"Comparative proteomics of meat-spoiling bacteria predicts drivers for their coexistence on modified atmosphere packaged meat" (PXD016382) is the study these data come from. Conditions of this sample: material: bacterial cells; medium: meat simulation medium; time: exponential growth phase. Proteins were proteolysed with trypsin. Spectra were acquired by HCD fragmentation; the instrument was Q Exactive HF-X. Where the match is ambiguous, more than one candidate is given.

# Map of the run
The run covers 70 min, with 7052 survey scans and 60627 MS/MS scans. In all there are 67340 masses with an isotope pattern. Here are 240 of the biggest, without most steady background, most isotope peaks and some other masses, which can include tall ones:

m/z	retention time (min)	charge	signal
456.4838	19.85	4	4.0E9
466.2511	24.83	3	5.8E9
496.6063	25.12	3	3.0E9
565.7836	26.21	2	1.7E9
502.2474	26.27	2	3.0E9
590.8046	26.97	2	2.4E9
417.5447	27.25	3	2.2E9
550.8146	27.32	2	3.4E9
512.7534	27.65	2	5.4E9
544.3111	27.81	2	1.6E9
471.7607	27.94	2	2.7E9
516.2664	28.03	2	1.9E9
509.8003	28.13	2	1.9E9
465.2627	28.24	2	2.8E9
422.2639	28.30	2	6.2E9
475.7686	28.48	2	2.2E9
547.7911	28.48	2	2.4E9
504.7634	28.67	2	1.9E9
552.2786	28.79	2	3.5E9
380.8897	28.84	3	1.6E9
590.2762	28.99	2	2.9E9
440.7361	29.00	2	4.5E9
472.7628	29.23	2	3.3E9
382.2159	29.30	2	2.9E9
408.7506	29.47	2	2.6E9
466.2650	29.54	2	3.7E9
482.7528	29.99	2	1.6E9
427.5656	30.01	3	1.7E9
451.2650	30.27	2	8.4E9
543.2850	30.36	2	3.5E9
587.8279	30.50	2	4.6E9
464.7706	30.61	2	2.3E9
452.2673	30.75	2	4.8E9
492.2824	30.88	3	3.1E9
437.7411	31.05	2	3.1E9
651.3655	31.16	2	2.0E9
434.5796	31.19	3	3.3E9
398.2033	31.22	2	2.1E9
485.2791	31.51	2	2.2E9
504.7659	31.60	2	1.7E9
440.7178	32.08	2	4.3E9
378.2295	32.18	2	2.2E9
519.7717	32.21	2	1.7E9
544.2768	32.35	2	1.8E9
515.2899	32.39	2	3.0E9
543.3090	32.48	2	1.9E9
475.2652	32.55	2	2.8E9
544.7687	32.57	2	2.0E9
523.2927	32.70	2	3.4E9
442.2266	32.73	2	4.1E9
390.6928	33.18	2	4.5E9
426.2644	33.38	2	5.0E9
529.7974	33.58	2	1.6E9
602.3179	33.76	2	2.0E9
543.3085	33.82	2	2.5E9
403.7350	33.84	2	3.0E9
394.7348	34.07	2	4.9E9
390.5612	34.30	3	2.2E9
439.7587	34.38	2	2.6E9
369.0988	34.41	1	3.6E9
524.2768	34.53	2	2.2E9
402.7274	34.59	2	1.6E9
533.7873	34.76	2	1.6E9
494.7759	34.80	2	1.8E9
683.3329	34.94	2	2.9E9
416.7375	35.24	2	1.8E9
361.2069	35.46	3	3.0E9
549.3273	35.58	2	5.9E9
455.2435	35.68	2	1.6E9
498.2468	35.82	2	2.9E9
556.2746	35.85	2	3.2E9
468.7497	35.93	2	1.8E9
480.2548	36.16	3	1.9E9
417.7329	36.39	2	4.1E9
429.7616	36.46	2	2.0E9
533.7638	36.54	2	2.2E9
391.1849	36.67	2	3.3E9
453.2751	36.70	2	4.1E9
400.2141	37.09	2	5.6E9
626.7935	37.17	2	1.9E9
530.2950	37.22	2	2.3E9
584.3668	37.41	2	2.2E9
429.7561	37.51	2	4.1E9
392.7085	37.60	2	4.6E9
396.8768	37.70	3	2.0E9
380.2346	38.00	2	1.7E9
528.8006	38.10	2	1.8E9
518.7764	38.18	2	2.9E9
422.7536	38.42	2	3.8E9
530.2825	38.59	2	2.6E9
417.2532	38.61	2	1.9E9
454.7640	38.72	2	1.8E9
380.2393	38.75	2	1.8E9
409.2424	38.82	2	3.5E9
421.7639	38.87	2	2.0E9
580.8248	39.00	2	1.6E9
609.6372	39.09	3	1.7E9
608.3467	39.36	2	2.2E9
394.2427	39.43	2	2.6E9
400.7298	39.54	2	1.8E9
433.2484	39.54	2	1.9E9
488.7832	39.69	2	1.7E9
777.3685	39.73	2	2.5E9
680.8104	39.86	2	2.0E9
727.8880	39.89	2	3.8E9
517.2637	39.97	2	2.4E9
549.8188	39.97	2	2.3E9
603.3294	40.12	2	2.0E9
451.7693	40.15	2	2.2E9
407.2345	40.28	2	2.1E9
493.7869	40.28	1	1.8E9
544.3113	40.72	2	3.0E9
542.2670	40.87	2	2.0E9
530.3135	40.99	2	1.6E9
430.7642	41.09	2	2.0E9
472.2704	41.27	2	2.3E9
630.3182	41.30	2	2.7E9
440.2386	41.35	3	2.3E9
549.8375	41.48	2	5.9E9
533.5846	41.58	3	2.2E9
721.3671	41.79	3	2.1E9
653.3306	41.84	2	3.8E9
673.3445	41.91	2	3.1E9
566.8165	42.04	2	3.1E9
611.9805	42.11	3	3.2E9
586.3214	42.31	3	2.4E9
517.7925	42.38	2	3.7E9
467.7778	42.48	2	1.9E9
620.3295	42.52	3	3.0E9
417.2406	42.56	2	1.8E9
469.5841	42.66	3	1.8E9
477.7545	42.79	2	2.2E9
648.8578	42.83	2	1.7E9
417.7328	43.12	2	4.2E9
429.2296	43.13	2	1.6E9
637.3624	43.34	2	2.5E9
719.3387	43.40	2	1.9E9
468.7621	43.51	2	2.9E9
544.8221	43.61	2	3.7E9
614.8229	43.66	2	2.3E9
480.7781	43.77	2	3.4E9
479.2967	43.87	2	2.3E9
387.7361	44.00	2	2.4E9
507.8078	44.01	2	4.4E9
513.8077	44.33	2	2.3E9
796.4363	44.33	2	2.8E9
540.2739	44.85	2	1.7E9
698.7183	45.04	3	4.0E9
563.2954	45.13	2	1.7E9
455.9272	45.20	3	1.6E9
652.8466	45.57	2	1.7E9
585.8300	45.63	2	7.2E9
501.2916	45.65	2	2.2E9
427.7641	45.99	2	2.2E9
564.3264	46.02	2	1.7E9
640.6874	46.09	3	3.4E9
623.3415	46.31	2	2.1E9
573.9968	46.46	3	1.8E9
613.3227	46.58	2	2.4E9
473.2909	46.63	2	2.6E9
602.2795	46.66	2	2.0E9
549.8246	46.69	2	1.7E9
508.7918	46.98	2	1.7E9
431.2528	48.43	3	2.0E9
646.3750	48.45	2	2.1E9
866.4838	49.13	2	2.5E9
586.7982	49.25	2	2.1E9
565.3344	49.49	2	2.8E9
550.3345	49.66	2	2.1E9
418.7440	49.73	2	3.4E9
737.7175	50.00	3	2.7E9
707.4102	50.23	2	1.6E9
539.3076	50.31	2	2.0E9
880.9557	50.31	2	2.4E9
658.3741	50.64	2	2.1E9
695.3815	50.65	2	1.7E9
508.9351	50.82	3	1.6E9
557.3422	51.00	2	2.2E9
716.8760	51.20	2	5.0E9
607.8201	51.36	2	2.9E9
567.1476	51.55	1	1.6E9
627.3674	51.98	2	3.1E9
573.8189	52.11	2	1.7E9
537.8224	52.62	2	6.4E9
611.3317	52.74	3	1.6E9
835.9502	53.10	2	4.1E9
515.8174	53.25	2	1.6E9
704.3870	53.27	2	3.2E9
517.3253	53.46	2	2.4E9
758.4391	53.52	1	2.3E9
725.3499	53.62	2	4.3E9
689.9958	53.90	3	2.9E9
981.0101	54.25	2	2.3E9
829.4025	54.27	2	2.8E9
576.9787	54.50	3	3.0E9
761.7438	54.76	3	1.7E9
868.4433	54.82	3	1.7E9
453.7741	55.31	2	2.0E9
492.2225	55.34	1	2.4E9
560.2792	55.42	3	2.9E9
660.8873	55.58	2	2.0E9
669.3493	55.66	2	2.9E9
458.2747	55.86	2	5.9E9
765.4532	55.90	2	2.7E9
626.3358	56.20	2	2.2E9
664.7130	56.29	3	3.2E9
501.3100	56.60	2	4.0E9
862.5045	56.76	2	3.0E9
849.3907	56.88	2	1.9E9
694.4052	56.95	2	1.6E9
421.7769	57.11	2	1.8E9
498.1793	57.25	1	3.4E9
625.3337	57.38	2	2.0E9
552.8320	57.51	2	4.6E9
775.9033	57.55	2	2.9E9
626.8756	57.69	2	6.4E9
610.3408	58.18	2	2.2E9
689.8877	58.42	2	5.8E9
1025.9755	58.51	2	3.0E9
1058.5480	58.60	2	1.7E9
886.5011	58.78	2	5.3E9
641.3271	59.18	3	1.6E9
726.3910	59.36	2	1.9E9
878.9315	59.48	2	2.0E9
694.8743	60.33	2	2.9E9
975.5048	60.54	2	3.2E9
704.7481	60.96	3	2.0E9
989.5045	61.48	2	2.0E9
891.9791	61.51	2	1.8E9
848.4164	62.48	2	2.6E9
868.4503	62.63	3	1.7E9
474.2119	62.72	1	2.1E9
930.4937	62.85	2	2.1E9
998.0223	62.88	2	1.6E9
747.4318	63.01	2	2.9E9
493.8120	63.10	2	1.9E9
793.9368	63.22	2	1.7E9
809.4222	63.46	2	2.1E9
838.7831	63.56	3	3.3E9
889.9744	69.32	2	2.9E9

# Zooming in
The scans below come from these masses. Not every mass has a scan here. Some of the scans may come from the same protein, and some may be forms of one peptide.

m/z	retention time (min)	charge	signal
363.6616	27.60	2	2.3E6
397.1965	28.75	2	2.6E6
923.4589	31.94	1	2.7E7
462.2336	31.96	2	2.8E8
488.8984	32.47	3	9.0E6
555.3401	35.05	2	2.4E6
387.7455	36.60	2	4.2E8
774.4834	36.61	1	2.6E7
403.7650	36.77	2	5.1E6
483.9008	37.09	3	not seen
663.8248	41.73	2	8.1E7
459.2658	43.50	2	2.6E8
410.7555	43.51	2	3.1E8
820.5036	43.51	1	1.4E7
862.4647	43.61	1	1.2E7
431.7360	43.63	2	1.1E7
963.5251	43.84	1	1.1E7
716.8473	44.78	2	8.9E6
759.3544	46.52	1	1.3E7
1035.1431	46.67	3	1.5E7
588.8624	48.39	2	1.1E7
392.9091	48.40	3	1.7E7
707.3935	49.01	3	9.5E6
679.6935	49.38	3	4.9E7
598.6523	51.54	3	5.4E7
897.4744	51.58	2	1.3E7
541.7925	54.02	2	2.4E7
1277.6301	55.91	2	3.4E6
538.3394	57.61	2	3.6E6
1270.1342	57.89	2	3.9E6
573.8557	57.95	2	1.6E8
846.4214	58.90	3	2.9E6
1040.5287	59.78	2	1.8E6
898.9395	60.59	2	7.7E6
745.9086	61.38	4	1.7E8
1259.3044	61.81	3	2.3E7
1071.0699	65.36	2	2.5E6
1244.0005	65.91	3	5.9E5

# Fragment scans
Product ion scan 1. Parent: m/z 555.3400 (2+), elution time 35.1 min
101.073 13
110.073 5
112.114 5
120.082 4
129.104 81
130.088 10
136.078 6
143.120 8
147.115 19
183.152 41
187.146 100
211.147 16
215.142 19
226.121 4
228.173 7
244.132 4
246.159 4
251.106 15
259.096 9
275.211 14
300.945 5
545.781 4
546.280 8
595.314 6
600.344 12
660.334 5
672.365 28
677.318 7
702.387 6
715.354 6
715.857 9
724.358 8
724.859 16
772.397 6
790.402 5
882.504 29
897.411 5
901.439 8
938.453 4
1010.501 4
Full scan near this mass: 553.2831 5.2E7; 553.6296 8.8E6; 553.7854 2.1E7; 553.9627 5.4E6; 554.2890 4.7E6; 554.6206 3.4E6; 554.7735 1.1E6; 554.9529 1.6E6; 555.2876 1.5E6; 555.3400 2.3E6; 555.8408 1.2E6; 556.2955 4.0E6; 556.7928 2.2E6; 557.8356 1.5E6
Fragment ions:
m/z 147.115: y1
m/z 672.365: y6
m/z 882.504: y8
m/z 228.173: b2
m/z 129.104: y1-18
m/z 130.088: y1-17
m/z 211.147: b2-17
Peptide call: KVPIPVEEAK (strong)
Source protein: VanW family protein (KII88_02960, A0AB35FYB5)

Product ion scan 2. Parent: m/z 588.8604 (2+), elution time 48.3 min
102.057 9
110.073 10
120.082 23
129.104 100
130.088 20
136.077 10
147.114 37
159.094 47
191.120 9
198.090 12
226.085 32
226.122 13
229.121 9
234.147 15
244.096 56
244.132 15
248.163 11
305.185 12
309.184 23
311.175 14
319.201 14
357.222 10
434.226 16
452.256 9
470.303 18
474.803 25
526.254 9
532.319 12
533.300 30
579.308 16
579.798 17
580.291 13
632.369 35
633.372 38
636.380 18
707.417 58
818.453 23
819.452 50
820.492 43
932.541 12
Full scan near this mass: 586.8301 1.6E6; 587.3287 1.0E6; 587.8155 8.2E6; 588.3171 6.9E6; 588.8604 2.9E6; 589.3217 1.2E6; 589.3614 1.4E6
Fragment ions:
m/z 147.114: y1
m/z 234.147: y2
m/z 305.185: y3
m/z 452.256: y4
m/z 636.380: y6
m/z 707.417: y7
m/z 474.803: y9^2
m/z 532.319: y10^2
m/z 229.121: b2
m/z 357.222: b3
m/z 470.303: b4
m/z 129.104: y1-18
m/z 130.088: y1-17
m/z 120.082: imm F
Peptide call: LDKLAAIFASK (very strong)
Source protein: ATP synthase subunit delta (atpH, A0AB35FWX2)
Apparently also in the isolation window: ENIWVVDATK, 2+, precursor 587.82. Ions: b2 244.096, y2 248.163, y3 319.201, y5 533.300, y6 632.369, y7 818.453

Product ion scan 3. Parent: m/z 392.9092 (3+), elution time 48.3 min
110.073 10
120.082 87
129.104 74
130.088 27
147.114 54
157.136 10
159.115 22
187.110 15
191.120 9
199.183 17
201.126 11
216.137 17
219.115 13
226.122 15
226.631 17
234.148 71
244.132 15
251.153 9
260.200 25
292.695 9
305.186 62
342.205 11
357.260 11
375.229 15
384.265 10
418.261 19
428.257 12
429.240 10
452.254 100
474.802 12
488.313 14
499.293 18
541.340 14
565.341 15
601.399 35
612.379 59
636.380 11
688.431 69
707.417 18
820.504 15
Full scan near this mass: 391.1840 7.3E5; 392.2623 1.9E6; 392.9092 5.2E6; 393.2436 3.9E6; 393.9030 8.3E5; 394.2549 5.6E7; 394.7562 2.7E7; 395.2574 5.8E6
The same neutral mass as scan 2, at another charge and at about the same time. The peaks in common include scan 2's y1, y2, y3, y4, y6, y7 and y9^2.
Fragment ions:
m/z 147.114: y1
m/z 234.148: y2
m/z 305.186: y3
m/z 452.254: y4
m/z 226.631: y4^2
m/z 565.341: y5
m/z 636.380: y6
m/z 707.417: y7
m/z 820.504: y8
m/z 474.802: y9^2
m/z 541.340: b5
m/z 612.379: b6
m/z 129.104: y1-18
m/z 130.088: y1-17
m/z 216.137: y2-18
m/z 428.257: b8-17^2
m/z 201.126: a2
m/z 191.120: int(FA-28)
m/z 219.115: int(FA)
m/z 244.132: int(DK)
m/z 384.265: int(KLAA)
m/z 120.082: imm F
Peptide call: LDKLAAIFASK (very strong)
Source protein: ATP synthase subunit delta (atpH, A0AB35FWX2)

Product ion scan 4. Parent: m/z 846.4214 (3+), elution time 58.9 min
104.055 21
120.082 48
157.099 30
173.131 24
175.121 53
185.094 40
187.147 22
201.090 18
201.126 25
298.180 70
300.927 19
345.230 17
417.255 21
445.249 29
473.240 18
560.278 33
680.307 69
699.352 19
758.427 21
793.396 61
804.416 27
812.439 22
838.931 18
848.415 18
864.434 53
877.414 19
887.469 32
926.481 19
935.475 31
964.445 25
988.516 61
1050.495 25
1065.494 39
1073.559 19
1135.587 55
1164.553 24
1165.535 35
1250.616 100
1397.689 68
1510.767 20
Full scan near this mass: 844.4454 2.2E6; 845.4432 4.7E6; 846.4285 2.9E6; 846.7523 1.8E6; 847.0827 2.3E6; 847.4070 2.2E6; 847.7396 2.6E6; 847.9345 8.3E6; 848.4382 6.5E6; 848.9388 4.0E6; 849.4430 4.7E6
Fragment ions:
m/z 175.121: y1
m/z 877.414: y8
m/z 964.445: y9
m/z 1065.494: y10
m/z 1164.553: y11
m/z 201.126: b2
m/z 173.131: a2
m/z 104.055: imm M
m/z 120.082: imm F
Peptide call: TVLNENPDFIMVVTSNDVDTASR (strong)
Source protein: ATP synthase subunit delta (atpH, A0AB35FWX2)
Apparently also in the isolation window: EGVYHIINFTAEDDAAINEFDR, 3+, precursor 847.07. Ions: y5 680.307, b6 699.352, y6 793.396, b7 812.439, y7 864.434, b8 926.481, y8 935.475, y9 1050.495, b9 1073.559

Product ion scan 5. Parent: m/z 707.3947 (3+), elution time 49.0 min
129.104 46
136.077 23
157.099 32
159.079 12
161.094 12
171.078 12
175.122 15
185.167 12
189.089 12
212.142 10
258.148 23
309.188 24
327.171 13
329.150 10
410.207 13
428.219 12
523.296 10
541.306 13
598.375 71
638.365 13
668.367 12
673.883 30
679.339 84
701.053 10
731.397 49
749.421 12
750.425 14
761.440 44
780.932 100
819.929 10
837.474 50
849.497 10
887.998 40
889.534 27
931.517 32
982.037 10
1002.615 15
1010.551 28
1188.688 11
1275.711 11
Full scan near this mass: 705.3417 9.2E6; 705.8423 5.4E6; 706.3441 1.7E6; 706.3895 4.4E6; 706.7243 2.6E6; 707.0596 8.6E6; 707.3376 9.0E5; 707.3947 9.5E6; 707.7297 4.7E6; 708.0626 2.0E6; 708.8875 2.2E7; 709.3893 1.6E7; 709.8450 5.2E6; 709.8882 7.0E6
Fragment ions:
m/z 175.122: y1
m/z 598.375: y5
m/z 761.440: y6
m/z 889.534: y7
m/z 1002.615: y8
m/z 1188.688: y10
m/z 1275.711: y11
m/z 638.365: y11^2
m/z 673.883: y12^2
m/z 731.397: y13^2
m/z 780.932: y14^2
m/z 837.474: y15^2
m/z 887.998: y16^2
m/z 931.517: y17^2
m/z 982.037: y18^2
m/z 1010.551: y19^2
m/z 157.099: b2
m/z 258.148: b3
m/z 327.171: b4-18
m/z 428.219: b5-18
m/z 541.306: b6-18
m/z 129.104: a2
m/z 701.053: precursor-18^3
m/z 159.079: int(GT)
m/z 161.094: int(TS-28)
m/z 171.078: int(TS-18)
m/z 189.089: int(TS)
m/z 136.077: imm Y
Peptide call: VGTSTIVDASGEIKYPVINR isolated at M+1 (very strong)
Source protein: Glutamate 5-kinase (proB, A0AB35FXP3)

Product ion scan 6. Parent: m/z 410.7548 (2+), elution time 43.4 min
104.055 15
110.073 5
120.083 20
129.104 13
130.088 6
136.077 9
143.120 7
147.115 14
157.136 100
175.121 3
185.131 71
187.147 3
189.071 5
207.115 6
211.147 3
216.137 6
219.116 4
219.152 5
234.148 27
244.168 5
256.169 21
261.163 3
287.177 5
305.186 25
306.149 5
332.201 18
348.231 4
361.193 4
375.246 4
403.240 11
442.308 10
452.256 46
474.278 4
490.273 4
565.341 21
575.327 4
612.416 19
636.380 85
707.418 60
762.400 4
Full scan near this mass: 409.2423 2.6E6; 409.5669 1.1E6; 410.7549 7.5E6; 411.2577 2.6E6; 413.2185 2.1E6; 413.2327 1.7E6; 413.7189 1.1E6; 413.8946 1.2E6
Against scan 3, the neutral mass is about 356.21 Da lighter. Recurring here: that scan's y1, y2, y3, y4, y5, y6 and y7. Shifted by that mass: that scan's b5 to 185.131 (b2 here), b6 to 256.169 (b3 here).
Fragment ions:
m/z 147.115: y1
m/z 234.148: y2
m/z 305.186: y3
m/z 452.256: y4
m/z 565.341: y5
m/z 636.380: y6
m/z 707.418: y7
m/z 185.131: b2
m/z 256.169: b3
m/z 129.104: y1-18
m/z 130.088: y1-17
m/z 216.137: y2-18
m/z 287.177: y3-18
m/z 157.136: a2
m/z 219.116: int(FA)
m/z 261.163: int(IF)
m/z 306.149: int(FAS)
m/z 332.201: int(AIF)
m/z 403.240: int(AAIF)
m/z 120.083: imm F
Peptide call: LAAIFASK (very strong)
Source protein: ATP synthase subunit delta (atpH, A0AB35FWX2)

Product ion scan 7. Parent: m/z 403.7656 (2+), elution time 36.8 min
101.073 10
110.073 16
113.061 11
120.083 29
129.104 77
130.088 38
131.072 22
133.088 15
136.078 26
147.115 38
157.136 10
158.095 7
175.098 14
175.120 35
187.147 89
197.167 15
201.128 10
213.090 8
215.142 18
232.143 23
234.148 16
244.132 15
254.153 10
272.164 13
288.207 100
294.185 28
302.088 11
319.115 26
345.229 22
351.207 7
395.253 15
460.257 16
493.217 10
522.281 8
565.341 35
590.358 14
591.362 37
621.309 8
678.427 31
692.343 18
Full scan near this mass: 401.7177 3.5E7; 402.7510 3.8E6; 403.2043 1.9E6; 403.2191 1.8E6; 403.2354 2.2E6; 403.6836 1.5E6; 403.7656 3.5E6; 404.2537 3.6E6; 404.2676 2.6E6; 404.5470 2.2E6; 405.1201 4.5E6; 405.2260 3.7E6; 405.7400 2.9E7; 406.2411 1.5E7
Fragment ions:
m/z 147.115: y1
m/z 294.185: y2
m/z 565.341: y5
m/z 678.427: y6
m/z 130.088: y1-17
m/z 395.253: precursor-17^2
m/z 120.083: imm F
Peptide call: KIGTLFK (weak) or KLTLGFK (very weak)
The fragments do not clearly separate these candidates.
Source protein: Glutamate 5-kinase (proB, A0AB35FXP3), if the peptide is right

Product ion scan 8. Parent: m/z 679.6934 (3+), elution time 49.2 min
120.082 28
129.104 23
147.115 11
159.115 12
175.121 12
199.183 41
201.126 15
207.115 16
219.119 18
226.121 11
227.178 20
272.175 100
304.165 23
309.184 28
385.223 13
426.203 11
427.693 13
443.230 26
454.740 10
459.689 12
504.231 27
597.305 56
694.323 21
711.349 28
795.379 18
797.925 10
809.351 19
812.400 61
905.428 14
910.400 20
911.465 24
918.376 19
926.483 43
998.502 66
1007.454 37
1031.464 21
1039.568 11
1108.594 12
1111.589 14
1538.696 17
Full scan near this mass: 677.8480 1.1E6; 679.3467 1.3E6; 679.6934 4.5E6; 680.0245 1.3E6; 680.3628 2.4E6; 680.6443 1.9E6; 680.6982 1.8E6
Fragment ions:
m/z 147.115: y1
m/z 385.223: y3
m/z 597.305: y5
m/z 711.349: y6
m/z 812.400: y7
m/z 911.465: y8
m/z 998.502: y9
m/z 1111.589: y10
m/z 797.925: y14^2
m/z 443.230: b4
m/z 926.483: b8
m/z 1039.568: b9
m/z 129.104: y1-18
m/z 694.323: y6-17
m/z 226.121: b2-18
m/z 426.203: b4-17
m/z 454.740: b8-18^2
m/z 1108.594: b10-18
m/z 199.183: int(LI-28)
m/z 201.126: int(SL)
m/z 227.178: int(LI)
Peptide call: DKAQPWSLISVTNPDTHK (very strong)
Source protein: Cytochrome ubiquinol oxidase subunit I (KII88_06985, A0AB35G0G5)

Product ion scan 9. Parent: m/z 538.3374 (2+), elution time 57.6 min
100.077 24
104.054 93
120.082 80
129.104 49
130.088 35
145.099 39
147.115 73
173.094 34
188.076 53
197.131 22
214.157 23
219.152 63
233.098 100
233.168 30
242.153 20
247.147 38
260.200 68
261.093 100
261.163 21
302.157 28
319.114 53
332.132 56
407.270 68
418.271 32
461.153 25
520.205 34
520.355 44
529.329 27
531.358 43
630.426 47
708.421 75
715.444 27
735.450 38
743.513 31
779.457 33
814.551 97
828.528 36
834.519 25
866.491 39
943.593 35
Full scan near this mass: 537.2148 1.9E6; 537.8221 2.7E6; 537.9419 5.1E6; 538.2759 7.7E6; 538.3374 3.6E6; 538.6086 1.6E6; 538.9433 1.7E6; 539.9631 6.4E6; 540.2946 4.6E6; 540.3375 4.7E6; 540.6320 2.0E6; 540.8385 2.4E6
Fragment ions:
m/z 147.115: y1
m/z 260.200: y2
m/z 735.450: y7
m/z 834.519: y8
m/z 242.153: b2
m/z 129.104: y1-18
m/z 130.088: y1-17
m/z 214.157: a2
m/z 529.329: precursor-18^2
m/z 120.082: imm F
Peptide call: QLVSFGALLK (moderate) or VFINIVEIK isolated at M+1 (very weak)
The fragments do not clearly separate these candidates.
Source protein: Cytochrome ubiquinol oxidase subunit I (KII88_06985, A0AB35G0G5), if the peptide is right

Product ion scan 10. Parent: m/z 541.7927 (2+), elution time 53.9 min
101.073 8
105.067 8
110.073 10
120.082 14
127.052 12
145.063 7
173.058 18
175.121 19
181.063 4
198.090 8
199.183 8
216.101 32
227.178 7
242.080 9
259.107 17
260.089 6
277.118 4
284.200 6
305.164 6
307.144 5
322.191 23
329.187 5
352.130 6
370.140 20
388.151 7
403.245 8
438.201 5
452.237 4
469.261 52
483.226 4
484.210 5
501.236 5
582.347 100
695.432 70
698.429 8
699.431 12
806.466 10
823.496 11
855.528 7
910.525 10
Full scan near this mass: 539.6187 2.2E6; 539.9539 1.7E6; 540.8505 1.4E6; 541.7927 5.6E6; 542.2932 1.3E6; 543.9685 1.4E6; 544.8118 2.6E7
Fragment ions:
m/z 175.121: y1
m/z 322.191: y2
m/z 469.261: y3
m/z 582.347: y4
m/z 695.432: y5
m/z 823.496: y6
m/z 910.525: y7
m/z 173.058: b2
m/z 260.089: b3
m/z 388.151: b4
m/z 501.236: b5
m/z 305.164: y2-17
m/z 452.237: y3-17
m/z 806.466: y6-17
m/z 242.080: b3-18
m/z 370.140: b4-18
m/z 483.226: b5-18
m/z 484.210: b5-17
m/z 145.063: a2
m/z 198.090: int(SQ-18)
m/z 199.183: int(IL-28)
m/z 216.101: int(SQ)
m/z 227.178: int(IL)
m/z 329.187: int(SQI)
m/z 101.073: imm Q
m/z 120.082: imm F
Peptide call: GDSQILFFR (very strong)
Source protein: Cytochrome ubiquinol oxidase subunit I (KII88_06985, A0AB35G0G5)

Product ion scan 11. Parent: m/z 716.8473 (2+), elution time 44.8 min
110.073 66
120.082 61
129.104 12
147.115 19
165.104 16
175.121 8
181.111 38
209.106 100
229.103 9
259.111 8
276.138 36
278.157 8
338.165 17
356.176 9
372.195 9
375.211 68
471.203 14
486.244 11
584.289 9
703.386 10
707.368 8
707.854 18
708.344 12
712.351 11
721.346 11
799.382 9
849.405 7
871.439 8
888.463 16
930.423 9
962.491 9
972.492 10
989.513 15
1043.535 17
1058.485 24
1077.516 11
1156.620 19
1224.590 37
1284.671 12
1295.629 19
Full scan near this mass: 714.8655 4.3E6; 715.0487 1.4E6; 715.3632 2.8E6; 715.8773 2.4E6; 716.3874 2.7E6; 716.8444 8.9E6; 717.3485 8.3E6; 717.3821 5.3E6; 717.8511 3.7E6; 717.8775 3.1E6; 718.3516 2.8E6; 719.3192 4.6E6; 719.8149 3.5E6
Fragment ions:
m/z 147.115: y1
m/z 278.157: y2
m/z 375.211: y3
m/z 721.346: y6
m/z 849.405: y7
m/z 962.491: y8
m/z 1077.516: y9
m/z 1224.590: y10
m/z 1295.629: y11
m/z 209.106: b2
m/z 356.176: b3
m/z 471.203: b4
m/z 584.289: b5
m/z 712.351: b6
m/z 799.382: b7
m/z 930.423: b8
m/z 1058.485: b9
m/z 129.104: y1-18
m/z 486.244: y4-17
m/z 338.165: b3-18
m/z 181.111: a2
m/z 229.103: int(PM)
m/z 110.073: imm H
m/z 120.082: imm F
Peptide call: HAFDLQSMQPMK (very strong)
Source protein: Cytochrome ubiquinol oxidase subunit I (KII88_06985, A0AB35G0G5)

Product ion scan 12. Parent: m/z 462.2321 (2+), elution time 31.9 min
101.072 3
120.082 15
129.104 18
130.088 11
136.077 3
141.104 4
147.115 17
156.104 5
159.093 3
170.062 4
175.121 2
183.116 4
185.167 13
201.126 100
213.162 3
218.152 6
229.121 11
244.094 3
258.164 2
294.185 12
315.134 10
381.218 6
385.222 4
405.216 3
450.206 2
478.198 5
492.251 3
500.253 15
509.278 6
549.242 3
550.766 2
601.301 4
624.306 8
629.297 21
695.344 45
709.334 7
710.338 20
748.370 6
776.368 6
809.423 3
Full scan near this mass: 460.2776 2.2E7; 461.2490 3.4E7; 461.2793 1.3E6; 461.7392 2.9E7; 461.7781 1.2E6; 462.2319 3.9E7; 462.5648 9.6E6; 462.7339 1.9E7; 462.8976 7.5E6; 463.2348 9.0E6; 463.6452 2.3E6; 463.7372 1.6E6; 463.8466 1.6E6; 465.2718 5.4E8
Fragment ions:
m/z 147.115: y1
m/z 218.152: y2
m/z 381.218: y3
m/z 509.278: y4
m/z 624.306: y5
m/z 695.344: y6
m/z 229.121: b2
m/z 129.104: y1-18
m/z 130.088: y1-17
m/z 492.251: y4-17
m/z 201.126: a2
m/z 244.094: int(DQ)
m/z 315.134: int(ADQ)
m/z 478.198: int(ADQY)
m/z 101.072: imm Q
m/z 136.077: imm Y
Peptide call: DIADQYAK (very strong)
Source protein: ATP synthase subunit delta (atpH, A0AB35FWX2)

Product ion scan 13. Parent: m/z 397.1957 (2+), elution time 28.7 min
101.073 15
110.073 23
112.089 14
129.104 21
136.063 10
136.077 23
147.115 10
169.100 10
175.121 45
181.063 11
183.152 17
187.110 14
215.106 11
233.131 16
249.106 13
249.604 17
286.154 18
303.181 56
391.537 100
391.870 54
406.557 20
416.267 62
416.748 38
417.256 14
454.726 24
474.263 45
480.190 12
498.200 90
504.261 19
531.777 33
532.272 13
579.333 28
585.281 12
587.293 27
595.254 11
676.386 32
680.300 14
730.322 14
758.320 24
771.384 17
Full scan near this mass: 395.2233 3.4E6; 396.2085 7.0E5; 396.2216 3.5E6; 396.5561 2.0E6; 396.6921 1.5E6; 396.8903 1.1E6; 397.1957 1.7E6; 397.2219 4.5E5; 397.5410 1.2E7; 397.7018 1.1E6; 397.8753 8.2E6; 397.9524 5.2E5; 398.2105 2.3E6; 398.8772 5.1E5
Fragment ions:
m/z 147.115: y1
m/z 680.300: y6
m/z 129.104: y1-18
Peptide call: IDEGTMK (very weak)
Source protein: histidine kinase (RAK27_01990, A0AAW9K1Y0, Carnobacterium maltaromaticum), if the peptide is right

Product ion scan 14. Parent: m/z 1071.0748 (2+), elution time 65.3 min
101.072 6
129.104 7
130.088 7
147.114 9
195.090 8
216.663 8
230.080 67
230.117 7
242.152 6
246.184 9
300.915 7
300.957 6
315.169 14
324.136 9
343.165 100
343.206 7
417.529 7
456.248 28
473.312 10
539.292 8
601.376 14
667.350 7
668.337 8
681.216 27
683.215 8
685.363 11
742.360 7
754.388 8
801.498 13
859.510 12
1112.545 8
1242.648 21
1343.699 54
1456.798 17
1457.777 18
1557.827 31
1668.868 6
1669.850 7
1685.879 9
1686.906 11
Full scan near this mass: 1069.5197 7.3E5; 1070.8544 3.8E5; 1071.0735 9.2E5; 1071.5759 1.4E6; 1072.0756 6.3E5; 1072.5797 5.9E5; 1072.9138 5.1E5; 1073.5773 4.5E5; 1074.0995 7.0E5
Fragment ions:
m/z 147.114: y1
m/z 246.184: y2
m/z 473.312: y4
m/z 601.376: y5
m/z 801.498: y7
m/z 1242.648: y12
m/z 1343.699: y13
m/z 1456.798: y14
m/z 1557.827: y15
m/z 1685.879: y16
m/z 230.080: b2
m/z 343.165: b3
m/z 456.248: b4
m/z 685.363: b6
m/z 129.104: y1-18
m/z 130.088: y1-17
m/z 1668.868: y16-17
m/z 667.350: b6-18
m/z 668.337: b6-17
m/z 315.169: a3
m/z 230.117: int(QT)
m/z 242.152: int(LQ)
m/z 101.072: imm Q
Peptide call: DNLLQTLTN(-17.03)GASESIQNLVK (moderate)
Source protein: ATP synthase subunit delta (atpH, A0AB35FWX2), if the peptide is right

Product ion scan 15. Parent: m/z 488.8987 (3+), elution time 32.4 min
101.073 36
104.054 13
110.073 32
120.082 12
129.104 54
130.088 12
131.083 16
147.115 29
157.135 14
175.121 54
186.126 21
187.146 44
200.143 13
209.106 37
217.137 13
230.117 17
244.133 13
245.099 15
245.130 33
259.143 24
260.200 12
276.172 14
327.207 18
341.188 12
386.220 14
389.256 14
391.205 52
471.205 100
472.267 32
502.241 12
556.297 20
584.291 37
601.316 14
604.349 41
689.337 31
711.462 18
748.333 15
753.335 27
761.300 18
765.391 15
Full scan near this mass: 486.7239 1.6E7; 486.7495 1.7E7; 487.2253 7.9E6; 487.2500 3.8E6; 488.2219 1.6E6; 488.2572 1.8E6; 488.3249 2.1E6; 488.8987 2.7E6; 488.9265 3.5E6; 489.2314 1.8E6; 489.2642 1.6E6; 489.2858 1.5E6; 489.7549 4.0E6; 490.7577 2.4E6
Relative to scan 11, the neutral mass is about 31.99 Da heavier. Recurring here: that scan's b2, b4, b5 and y1. Moved by the same mass: scan 11's y6 to 753.335.
Fragment ions:
m/z 147.115: y1
m/z 391.205: y3
m/z 753.335: y6
m/z 209.106: b2
m/z 471.205: b4
m/z 584.291: b5
m/z 129.104: y1-18
m/z 130.088: y1-17
m/z 327.207: y3-64
m/z 502.241: y4-17
m/z 689.337: y6-64
m/z 556.297: a5
m/z 101.073: imm Q
m/z 104.054: imm M
m/z 110.073: imm H
m/z 120.082: imm F
Peptide call: HAFDLQSM(+15.99)QPM(+15.99)K (very strong)
Source protein: Cytochrome ubiquinol oxidase subunit I (KII88_06985, A0AB35G0G5)

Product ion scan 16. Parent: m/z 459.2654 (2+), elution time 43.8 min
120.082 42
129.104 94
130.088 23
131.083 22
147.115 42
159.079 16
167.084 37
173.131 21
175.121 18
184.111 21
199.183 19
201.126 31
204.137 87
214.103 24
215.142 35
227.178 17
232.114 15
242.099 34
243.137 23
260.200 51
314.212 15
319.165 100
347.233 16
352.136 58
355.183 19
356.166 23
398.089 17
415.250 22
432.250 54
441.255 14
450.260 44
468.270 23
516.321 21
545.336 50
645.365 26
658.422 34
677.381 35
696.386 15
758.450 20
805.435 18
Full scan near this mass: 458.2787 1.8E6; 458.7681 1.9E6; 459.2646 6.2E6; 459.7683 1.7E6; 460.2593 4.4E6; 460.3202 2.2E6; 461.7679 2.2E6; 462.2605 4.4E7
Fragment ions:
m/z 147.115: y1
m/z 204.137: y2
m/z 319.165: y3
m/z 432.250: y4
m/z 545.336: y5
m/z 658.422: y6
m/z 129.104: y1-18
m/z 130.088: y1-17
m/z 242.099: b2-18
m/z 355.183: b3-18
m/z 356.166: b3-17
m/z 468.270: b4-18
m/z 696.386: b6-18
m/z 232.114: a2
m/z 450.260: precursor-18^2
m/z 199.183: int(IL-28)
m/z 227.178: int(IL)
Peptide call: QMILIN(+0.98)GK (very strong)
Source protein: Glutamate 5-kinase (proB, A0AB35FXP3)

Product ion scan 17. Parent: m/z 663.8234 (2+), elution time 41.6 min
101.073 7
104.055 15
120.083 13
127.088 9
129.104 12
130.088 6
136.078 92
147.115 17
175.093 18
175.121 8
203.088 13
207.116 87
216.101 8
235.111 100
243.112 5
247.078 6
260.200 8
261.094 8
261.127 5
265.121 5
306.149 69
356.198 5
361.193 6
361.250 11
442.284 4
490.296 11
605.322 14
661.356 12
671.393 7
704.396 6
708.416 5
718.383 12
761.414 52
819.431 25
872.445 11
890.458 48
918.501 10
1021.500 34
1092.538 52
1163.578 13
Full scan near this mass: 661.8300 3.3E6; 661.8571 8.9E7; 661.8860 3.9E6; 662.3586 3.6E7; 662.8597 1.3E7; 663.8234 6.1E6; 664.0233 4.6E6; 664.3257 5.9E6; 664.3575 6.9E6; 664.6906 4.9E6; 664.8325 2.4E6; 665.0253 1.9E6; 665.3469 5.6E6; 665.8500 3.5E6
Fragment ions:
m/z 147.115: y1
m/z 260.200: y2
m/z 361.250: y3
m/z 490.296: y4
m/z 605.322: y5
m/z 704.396: y6
m/z 761.414: y7
m/z 890.458: y8
m/z 1021.500: y9
m/z 1092.538: y10
m/z 1163.578: y11
m/z 235.111: b2
m/z 306.149: b3
m/z 129.104: y1-18
m/z 130.088: y1-17
m/z 872.445: y8-18
m/z 207.116: a2
m/z 175.093: int(AM-28)
m/z 203.088: int(AM)
m/z 261.094: int(ME)
m/z 104.055: imm M
m/z 136.078: imm Y
Peptide call: YAAMEGVDETIK (very strong)
Source protein: Cytochrome ubiquinol oxidase subunit I (KII88_06985, A0AB35G0G5)

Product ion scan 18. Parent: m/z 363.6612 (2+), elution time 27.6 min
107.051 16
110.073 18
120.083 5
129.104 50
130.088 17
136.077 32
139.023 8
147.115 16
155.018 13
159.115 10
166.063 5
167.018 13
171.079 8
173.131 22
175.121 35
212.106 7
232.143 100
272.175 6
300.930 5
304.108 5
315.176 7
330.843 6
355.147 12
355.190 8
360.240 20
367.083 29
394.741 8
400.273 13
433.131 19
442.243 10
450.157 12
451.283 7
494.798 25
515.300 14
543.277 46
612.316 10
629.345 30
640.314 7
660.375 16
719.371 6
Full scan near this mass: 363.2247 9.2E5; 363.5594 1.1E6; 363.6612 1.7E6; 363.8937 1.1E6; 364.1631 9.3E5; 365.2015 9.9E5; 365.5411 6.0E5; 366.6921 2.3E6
Fragment ions: no ion series assigned
Peptide call: no peptide assigned

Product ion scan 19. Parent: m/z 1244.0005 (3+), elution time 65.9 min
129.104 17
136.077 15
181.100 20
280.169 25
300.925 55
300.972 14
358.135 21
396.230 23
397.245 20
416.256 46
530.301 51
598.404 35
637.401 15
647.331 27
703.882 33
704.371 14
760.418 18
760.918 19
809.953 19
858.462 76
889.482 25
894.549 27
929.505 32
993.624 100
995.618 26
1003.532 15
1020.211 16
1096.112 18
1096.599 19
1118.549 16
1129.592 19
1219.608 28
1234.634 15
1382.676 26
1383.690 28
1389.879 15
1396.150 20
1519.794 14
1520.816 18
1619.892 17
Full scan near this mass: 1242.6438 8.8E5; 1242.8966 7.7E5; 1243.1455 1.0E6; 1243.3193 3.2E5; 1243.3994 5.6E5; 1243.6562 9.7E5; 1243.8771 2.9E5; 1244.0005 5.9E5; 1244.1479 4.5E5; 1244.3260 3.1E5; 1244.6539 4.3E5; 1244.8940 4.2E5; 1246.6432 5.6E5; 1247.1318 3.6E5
Fragment ions:
m/z 416.256: y4
m/z 530.301: y5
m/z 889.482: y8
m/z 1003.532: y9
m/z 1118.549: y10
m/z 1219.608: y11
m/z 1382.676: y12
m/z 647.331: b13^2
m/z 703.882: b14^2
m/z 760.418: b15^2
m/z 809.953: b16^2
m/z 129.104: y1-18
m/z 136.077: imm Y
m/z 760.918: b15^2+i
m/z 1383.690: y12+i
Peptide call: LAAIVTHETNADGLIVLSDIDALYTDNPYVNPTAK isolated at M+2 (moderate) or LAAIVTHETN(+0.98)ADGLIVLSDIDALYTDNPYVNPTAK isolated at M+1 (very weak)
The 1 Da shift has two readings: isotope or deamidation.
Source protein: Glutamate 5-kinase (proB, A0AB35FXP3)

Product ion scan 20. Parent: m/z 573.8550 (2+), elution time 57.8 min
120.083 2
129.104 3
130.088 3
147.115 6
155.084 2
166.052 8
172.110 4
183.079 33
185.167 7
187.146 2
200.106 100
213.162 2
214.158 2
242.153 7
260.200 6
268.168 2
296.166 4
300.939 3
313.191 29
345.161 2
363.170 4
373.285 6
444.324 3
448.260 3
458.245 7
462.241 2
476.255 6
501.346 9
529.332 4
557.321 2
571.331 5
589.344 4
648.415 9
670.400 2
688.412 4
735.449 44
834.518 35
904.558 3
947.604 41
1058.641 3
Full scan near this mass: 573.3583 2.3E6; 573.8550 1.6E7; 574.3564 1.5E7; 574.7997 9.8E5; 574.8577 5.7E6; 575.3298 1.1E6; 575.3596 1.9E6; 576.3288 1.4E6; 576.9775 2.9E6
Fragment ions:
m/z 147.115: y1
m/z 260.200: y2
m/z 373.285: y3
m/z 444.324: y4
m/z 501.346: y5
m/z 648.415: y6
m/z 735.449: y7
m/z 834.518: y8
m/z 947.604: y9
m/z 200.106: b2
m/z 313.191: b3
m/z 129.104: y1-18
m/z 130.088: y1-17
m/z 1058.641: y10-17
m/z 529.332: y10-18^2
m/z 183.079: b2-17
m/z 296.166: b3-17
m/z 172.110: a2
m/z 185.167: int(LV-28)
m/z 213.162: int(LV)
m/z 214.158: int(QL-28)
m/z 242.153: int(QL)
m/z 363.170: int(SFGA)
m/z 120.083: imm F
Peptide call: AQLVSFGALLK (very strong)
Source protein: Cytochrome ubiquinol oxidase subunit I (KII88_06985, A0AB35G0G5)

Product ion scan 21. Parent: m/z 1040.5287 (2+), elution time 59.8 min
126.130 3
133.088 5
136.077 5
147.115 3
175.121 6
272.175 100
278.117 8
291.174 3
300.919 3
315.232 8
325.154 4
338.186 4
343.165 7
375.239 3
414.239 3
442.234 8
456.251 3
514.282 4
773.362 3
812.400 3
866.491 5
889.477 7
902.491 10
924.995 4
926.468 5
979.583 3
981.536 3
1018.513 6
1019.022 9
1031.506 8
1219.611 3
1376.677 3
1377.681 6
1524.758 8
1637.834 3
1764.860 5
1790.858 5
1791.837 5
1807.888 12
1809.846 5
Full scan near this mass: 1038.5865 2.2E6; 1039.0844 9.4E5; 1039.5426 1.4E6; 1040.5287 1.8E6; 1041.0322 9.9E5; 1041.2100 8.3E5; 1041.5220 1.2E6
Fragment ions:
m/z 175.121: y1
m/z 338.186: y2
m/z 1219.611: b12-18
m/z 1031.506: precursor-18^2
m/z 136.077: imm Y
Peptide call: EVPFGSGTSIVYNYLDYR (very weak) or KYTTNFNHWRDQTLQK (very weak)
The fragments do not clearly separate these candidates.
Source protein: VanW family protein (KII88_02960, A0AB35FYB5), if the peptide is right

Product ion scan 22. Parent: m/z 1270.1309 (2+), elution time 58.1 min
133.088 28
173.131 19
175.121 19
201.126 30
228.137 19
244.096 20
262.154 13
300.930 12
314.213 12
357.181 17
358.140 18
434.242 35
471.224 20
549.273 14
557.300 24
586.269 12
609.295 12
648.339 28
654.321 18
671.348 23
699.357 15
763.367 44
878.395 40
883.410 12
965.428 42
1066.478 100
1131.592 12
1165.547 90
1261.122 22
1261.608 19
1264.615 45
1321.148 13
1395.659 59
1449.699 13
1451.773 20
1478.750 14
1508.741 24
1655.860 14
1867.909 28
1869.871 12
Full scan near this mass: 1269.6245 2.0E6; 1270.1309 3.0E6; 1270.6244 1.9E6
Fragment ions:
m/z 175.121: y1
m/z 262.154: y2
m/z 434.242: y4
m/z 549.273: y5
m/z 648.339: y6
m/z 763.367: y7
m/z 878.395: y8
m/z 965.428: y9
m/z 1066.478: y10
m/z 1165.547: y11
m/z 1264.615: y12
m/z 1395.659: y13
m/z 1508.741: y14
m/z 1867.909: y17
m/z 201.126: b2
m/z 314.213: b3
m/z 557.300: b5
m/z 671.348: b6
m/z 654.321: b6-17
m/z 173.131: a2
m/z 228.137: int(LN)
m/z 244.096: int(NE)
m/z 357.181: int(LNE)
m/z 358.140: int(NEN)
m/z 471.224: int(LNEN)
Peptide call: TVLNENPDFIMVVTSN(+0.98)DVDTASR isolated at M+1 (strong)
Source protein: ATP synthase subunit delta (atpH, A0AB35FWX2)

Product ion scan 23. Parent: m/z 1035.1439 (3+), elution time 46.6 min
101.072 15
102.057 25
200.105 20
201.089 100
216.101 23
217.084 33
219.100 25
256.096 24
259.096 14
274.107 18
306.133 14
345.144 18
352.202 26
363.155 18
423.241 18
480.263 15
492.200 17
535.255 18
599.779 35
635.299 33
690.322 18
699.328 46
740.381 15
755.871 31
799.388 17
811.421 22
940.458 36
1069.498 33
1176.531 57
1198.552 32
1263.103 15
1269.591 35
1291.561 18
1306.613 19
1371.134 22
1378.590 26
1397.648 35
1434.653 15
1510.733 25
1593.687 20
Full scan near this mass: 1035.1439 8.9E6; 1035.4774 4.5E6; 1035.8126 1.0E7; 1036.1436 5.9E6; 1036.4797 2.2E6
Fragment ions:
m/z 219.100: y2
m/z 306.133: y3
m/z 363.155: y4
m/z 492.200: y5
m/z 1176.531: y11
m/z 1291.561: y12
m/z 1378.590: y13
m/z 1593.687: y15
m/z 352.202: b3
m/z 423.241: b4
m/z 480.263: b5
m/z 740.381: b7
m/z 811.421: b8
m/z 940.458: b9
m/z 1069.498: b10
m/z 535.255: b10^2
m/z 1198.552: b11
m/z 599.779: b11^2
m/z 1269.591: b12
m/z 635.299: b12^2
m/z 1397.648: b13
m/z 699.328: b13^2
m/z 1510.733: b14
m/z 755.871: b14^2
m/z 799.388: b15^2
m/z 1263.103: b23^2
m/z 1306.613: b24^2
m/z 1371.134: b25^2
m/z 201.089: y2-18
m/z 345.144: y4-18
m/z 690.322: b13-18^2
m/z 1434.653: b27-17^2
m/z 200.105: int(AQ)
m/z 216.101: int(SQ)
m/z 217.084: int(SE)
m/z 256.096: int(SEG-18)
m/z 259.096: int(EE)
m/z 274.107: int(SEG)
m/z 101.072: imm Q
m/z 102.057: imm E
Peptide call: TLHAGPYAEEEAQLSQSDPYSHLSEGSEA (very strong)
Source protein: Cytochrome ubiquinol oxidase subunit I (KII88_06985, A0AB35G0G5)

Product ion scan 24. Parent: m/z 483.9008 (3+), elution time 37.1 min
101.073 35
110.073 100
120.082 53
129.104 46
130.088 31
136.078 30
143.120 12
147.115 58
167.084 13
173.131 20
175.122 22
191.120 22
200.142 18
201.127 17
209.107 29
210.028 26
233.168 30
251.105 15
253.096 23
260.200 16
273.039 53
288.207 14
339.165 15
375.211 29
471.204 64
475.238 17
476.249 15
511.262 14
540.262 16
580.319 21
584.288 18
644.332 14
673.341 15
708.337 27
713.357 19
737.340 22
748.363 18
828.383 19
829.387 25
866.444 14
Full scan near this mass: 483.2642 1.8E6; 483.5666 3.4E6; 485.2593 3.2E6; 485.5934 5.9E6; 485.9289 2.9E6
Fragment ions:
m/z 147.115: y1
m/z 375.211: y3
m/z 737.340: y6
m/z 209.107: b2
m/z 471.204: b4
m/z 584.288: b5
m/z 129.104: y1-18
m/z 130.088: y1-17
m/z 673.341: y6-64
m/z 101.073: imm Q
m/z 110.073: imm H
m/z 120.082: imm F
Peptide call: HAFDLQSM(+15.99)QPMK isolated at M+1 (very strong)
Source protein: Cytochrome ubiquinol oxidase subunit I (KII88_06985, A0AB35G0G5)

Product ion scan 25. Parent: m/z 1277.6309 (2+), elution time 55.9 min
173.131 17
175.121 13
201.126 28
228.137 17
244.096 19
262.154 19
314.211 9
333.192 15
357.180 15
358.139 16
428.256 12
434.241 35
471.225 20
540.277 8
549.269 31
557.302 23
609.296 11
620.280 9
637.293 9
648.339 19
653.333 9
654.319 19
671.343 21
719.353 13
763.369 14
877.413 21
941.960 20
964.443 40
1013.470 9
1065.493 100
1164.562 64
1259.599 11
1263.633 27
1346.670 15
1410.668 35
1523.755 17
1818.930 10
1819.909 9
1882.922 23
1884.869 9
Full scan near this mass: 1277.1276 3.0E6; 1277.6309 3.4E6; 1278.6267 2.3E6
Fragment ions:
m/z 175.121: y1
m/z 262.154: y2
m/z 333.192: y3
m/z 434.241: y4
m/z 549.269: y5
m/z 648.339: y6
m/z 763.369: y7
m/z 877.413: y8
m/z 964.443: y9
m/z 1065.493: y10
m/z 1164.562: y11
m/z 1263.633: y12
m/z 1410.668: y13
m/z 1523.755: y14
m/z 1882.922: y17
m/z 941.960: y17^2
m/z 201.126: b2
m/z 314.211: b3
m/z 428.256: b4
m/z 557.302: b5
m/z 671.343: b6
m/z 1346.670: y13-64
m/z 540.277: b5-17
m/z 653.333: b6-18
m/z 654.319: b6-17
m/z 1013.470: b9-17
m/z 173.131: a2
m/z 228.137: int(LN)
m/z 244.096: int(NE)
m/z 357.180: int(LNE)
m/z 358.139: int(NEN)
m/z 471.225: int(LNEN)
m/z 620.280: int(PDFIM(+15.99))
m/z 719.353: int(PDFIM(+15.99)V)
Peptide call: TVLNENPDFIM(+15.99)VVTSNDVDTASR isolated at M+1 (very strong)
Source protein: ATP synthase subunit delta (atpH, A0AB35FWX2)

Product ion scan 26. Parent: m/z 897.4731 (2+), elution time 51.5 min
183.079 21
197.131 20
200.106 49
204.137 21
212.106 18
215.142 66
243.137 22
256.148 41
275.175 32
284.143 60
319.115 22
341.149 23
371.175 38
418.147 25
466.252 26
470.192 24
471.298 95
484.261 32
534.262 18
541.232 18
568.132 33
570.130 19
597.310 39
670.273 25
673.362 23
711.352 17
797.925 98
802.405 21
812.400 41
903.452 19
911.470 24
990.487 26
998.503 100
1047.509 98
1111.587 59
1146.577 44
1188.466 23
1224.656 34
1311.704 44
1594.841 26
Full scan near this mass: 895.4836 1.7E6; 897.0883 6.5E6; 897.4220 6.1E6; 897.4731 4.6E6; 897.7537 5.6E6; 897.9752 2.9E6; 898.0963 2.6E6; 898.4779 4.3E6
Compared with scan 8, this peptide measures about 243.13 Da lighter. The peaks in common include that scan's y5, y6, y7, y8, y9, y10 and y14^2. Moved by the same mass: scan 8's b4 to 200.106 (b2 here).
Fragment ions:
m/z 597.310: y5
m/z 711.352: y6
m/z 812.400: y7
m/z 911.470: y8
m/z 998.503: y9
m/z 1111.587: y10
m/z 1311.704: y12
m/z 1594.841: y14
m/z 797.925: y14^2
m/z 200.106: b2
m/z 183.079: b2-17
m/z 371.175: int(PWS)
m/z 484.261: int(PWSL)
Peptide call: AQPWSLISVTNPDTHK (very strong)
Source protein: Cytochrome ubiquinol oxidase subunit I (KII88_06985, A0AB35G0G5)

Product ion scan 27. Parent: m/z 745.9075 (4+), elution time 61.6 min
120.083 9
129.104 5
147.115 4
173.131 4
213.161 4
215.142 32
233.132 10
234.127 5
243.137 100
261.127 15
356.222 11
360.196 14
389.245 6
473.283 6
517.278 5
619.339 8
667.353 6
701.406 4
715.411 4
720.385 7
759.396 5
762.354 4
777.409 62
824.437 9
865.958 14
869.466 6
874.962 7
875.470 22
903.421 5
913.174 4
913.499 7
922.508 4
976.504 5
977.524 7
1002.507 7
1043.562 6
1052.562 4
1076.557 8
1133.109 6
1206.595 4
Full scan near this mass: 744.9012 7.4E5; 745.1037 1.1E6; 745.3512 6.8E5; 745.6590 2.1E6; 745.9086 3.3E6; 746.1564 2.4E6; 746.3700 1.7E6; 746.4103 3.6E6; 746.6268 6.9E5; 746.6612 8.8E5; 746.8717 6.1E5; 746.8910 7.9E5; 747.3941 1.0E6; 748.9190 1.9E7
Fragment ions:
m/z 147.115: y1
m/z 389.245: y3
m/z 619.339: y5
m/z 720.385: y6
m/z 777.409: y7
m/z 977.524: y9
m/z 1206.595: y12
m/z 976.504: y19^2
m/z 1076.557: y21^2
m/z 1133.109: y22^2
m/z 875.470: y25^3
m/z 913.174: y26^3
m/z 243.137: b2
m/z 356.222: b3
m/z 715.411: b6
m/z 1052.562: b20^2
m/z 129.104: y1-18
m/z 759.396: y7-18
m/z 1043.562: b20-18^2
m/z 215.142: a2
m/z 213.161: int(VL)
m/z 233.132: int(PY-28)
m/z 261.127: int(PY)
m/z 360.196: int(PYV)
m/z 473.283: int(IPYV)
Peptide call: IEIPYVLSILGHHSLTGGDTVGTTELEK isolated at M+1 (strong)
Source protein: Cytochrome ubiquinol oxidase subunit I (KII88_06985, A0AB35G0G5)

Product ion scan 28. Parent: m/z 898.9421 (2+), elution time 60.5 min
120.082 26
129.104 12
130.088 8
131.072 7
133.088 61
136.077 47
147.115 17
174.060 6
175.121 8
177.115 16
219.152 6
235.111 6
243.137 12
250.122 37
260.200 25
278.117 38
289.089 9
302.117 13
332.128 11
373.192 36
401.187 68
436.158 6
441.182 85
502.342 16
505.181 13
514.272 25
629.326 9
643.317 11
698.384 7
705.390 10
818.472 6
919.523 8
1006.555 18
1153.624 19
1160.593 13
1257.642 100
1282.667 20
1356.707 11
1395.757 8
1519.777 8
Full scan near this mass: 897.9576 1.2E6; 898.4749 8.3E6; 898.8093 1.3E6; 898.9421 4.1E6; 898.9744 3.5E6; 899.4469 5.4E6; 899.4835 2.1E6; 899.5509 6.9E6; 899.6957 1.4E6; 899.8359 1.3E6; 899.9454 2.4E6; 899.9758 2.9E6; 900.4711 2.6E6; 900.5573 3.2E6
Fragment ions:
m/z 175.121: y1
m/z 1160.593: y9
m/z 1257.642: y10
m/z 629.326: y10^2
m/z 1356.707: y11
m/z 1519.777: y12
m/z 278.117: b2
m/z 441.182: b3
m/z 250.122: a2
m/z 235.111: int(YA)
m/z 120.082: imm F
m/z 136.077: imm Y
Peptide call: NYYVPENTLFYAFR (strong)
Source protein: Cytochrome ubiquinol oxidase subunit I (KII88_06985, A0AB35G0G5)

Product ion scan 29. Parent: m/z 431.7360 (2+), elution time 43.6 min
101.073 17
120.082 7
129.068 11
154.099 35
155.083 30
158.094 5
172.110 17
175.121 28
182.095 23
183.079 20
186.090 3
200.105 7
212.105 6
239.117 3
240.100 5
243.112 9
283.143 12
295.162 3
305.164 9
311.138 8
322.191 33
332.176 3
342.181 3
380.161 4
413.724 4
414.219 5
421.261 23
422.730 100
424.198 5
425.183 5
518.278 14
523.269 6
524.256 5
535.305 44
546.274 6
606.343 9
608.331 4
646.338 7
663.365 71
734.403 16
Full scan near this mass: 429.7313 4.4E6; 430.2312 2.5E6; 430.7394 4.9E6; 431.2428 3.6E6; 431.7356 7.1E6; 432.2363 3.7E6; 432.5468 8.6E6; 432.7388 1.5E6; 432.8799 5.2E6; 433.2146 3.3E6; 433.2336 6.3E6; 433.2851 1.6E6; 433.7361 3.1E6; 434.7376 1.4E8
Fragment ions:
m/z 175.121: y1
m/z 322.191: y2
m/z 421.261: y3
m/z 606.343: y6
m/z 734.403: y7
m/z 158.094: y1-17
m/z 305.164: y2-17
m/z 295.162: y6-17^2
m/z 239.117: b2-18
m/z 240.100: b2-17
m/z 424.198: b5-18
m/z 425.183: b5-17
m/z 523.269: b6-18
m/z 524.256: b6-17
m/z 101.073: a1
m/z 422.730: precursor-18^2
m/z 129.068: int(GA)
m/z 186.090: int(QG)
m/z 243.112: int(QGG)
m/z 120.082: imm F
Peptide call: QQGGAVFR (very strong)
Source protein: histidine kinase (RAK27_01990, A0AAW9K1Y0, Carnobacterium maltaromaticum)

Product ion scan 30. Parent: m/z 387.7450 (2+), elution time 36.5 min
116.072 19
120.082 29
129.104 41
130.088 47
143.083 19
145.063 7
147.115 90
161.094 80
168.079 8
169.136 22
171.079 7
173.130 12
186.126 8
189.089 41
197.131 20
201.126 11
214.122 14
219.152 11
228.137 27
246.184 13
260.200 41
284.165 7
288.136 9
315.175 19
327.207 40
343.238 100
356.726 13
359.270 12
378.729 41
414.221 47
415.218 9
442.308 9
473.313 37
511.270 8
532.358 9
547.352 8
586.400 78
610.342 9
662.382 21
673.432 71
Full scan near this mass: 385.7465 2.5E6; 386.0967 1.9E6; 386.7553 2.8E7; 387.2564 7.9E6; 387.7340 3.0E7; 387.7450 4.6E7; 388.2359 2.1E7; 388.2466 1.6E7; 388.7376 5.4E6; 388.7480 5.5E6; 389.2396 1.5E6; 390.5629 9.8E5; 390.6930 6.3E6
Fragment ions:
m/z 147.115: y1
m/z 260.200: y2
m/z 359.270: y3
m/z 473.313: y4
m/z 586.400: y5
m/z 673.432: y6
m/z 189.089: b2
m/z 129.104: y1-18
m/z 130.088: y1-17
m/z 171.079: b2-18
m/z 284.165: b3-18
m/z 161.094: a2
m/z 173.130: int(SL-28)
m/z 186.126: int(NV-28)
m/z 201.126: int(SL)
m/z 214.122: int(NV)
m/z 228.137: int(LN)
m/z 327.207: int(LNV)
Peptide call: TSLNVIK (very strong)
Source protein: ATP synthase subunit delta (atpH, A0AB35FWX2)

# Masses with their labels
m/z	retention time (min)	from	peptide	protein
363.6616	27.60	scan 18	no label	-
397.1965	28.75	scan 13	IDEGTMK (only a guess)	histidine kinase (A0AAW9K1Y0), if the peptide is right
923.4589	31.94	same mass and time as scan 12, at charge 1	DIADQYAK	atpH
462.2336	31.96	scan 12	DIADQYAK	atpH
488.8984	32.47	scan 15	HAFDLQSM(+15.99)QPM(+15.99)K	Cytochrome ubiquinol oxidase subunit I (A0AB35G0G5)
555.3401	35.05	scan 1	KVPIPVEEAK	VanW family protein (A0AB35FYB5)
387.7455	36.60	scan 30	TSLNVIK	atpH
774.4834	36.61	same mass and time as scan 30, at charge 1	TSLNVIK	atpH
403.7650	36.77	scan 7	KIGTLFK (uncertain)	proB, if the peptide is right
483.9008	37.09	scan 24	HAFDLQSM(+15.99)QPMK isolated at M+1	Cytochrome ubiquinol oxidase subunit I (A0AB35G0G5)
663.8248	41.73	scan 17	YAAMEGVDETIK	Cytochrome ubiquinol oxidase subunit I (A0AB35G0G5)
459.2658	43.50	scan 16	QMILIN(+0.98)GK	proB
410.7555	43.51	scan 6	LAAIFASK	atpH
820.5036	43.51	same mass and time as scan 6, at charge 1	LAAIFASK	atpH
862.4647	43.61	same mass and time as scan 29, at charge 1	QQGGAVFR	histidine kinase (A0AAW9K1Y0)
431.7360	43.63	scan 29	QQGGAVFR	histidine kinase (A0AAW9K1Y0)
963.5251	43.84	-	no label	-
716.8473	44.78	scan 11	HAFDLQSMQPMK	Cytochrome ubiquinol oxidase subunit I (A0AB35G0G5)
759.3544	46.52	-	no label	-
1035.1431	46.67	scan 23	TLHAGPYAEEEAQLSQSDPYSHLSEGSEA	Cytochrome ubiquinol oxidase subunit I (A0AB35G0G5)
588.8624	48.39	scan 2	LDKLAAIFASK	atpH
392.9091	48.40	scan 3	LDKLAAIFASK	atpH
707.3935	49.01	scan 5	VGTSTIVDASGEIKYPVINR isolated at M+1	proB
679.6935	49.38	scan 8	DKAQPWSLISVTNPDTHK	Cytochrome ubiquinol oxidase subunit I (A0AB35G0G5)
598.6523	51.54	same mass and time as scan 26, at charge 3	AQPWSLISVTNPDTHK	Cytochrome ubiquinol oxidase subunit I (A0AB35G0G5)
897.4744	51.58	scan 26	AQPWSLISVTNPDTHK	Cytochrome ubiquinol oxidase subunit I (A0AB35G0G5)
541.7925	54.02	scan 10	GDSQILFFR	Cytochrome ubiquinol oxidase subunit I (A0AB35G0G5)
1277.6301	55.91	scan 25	TVLNENPDFIM(+15.99)VVTSNDVDTASR isolated at M+1	atpH
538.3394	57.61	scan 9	QLVSFGALLK (uncertain)	Cytochrome ubiquinol oxidase subunit I (A0AB35G0G5), if the peptide is right
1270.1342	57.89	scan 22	TVLNENPDFIMVVTSN(+0.98)DVDTASR isolated at M+1	atpH
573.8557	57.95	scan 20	AQLVSFGALLK	Cytochrome ubiquinol oxidase subunit I (A0AB35G0G5)
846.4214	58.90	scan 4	TVLNENPDFIMVVTSNDVDTASR	atpH
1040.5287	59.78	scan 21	EVPFGSGTSIVYNYLDYR (only a guess)	VanW family protein (A0AB35FYB5), if the peptide is right
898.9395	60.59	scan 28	NYYVPENTLFYAFR	Cytochrome ubiquinol oxidase subunit I (A0AB35G0G5)
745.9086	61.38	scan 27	IEIPYVLSILGHHSLTGGDTVGTTELEK isolated at M+1	Cytochrome ubiquinol oxidase subunit I (A0AB35G0G5)
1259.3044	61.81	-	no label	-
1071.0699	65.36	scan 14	DNLLQTLTN(-17.03)GASESIQNLVK (uncertain)	atpH, if the peptide is right
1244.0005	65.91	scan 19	LAAIVTHETNADGLIVLSDIDALYTDNPYVNPTAK isolated at M+2 (uncertain)	proB

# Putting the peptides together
- Scans 2, 3, 4, 6, 12, 22, 25 and 30: 5 peptides of ATP synthase subunit delta (atpH, A0AB35FWX2). These scans cover residues 7-14, 31-60 and 124-134 of its 180 residues. Scan 14 may belong here too.
- Scans 5, 16 and 19: 3 peptides of Glutamate 5-kinase (proB, A0AB35FXP3). These scans cover residues 21-40, 166-200 and 243-250 of its 271 residues. Scan 7 may belong here too.
- Scans 8, 10, 11, 15, 17, 20, 23, 24, 26, 27 and 28: 9 peptides of Cytochrome ubiquinol oxidase subunit I (KII88_06985, A0AB35G0G5). These scans cover residues 169-179, 216-224, 248-271, 277-294, 299-326, 341-354 and 462-490 of its 490 residues. Scan 9 may belong here too.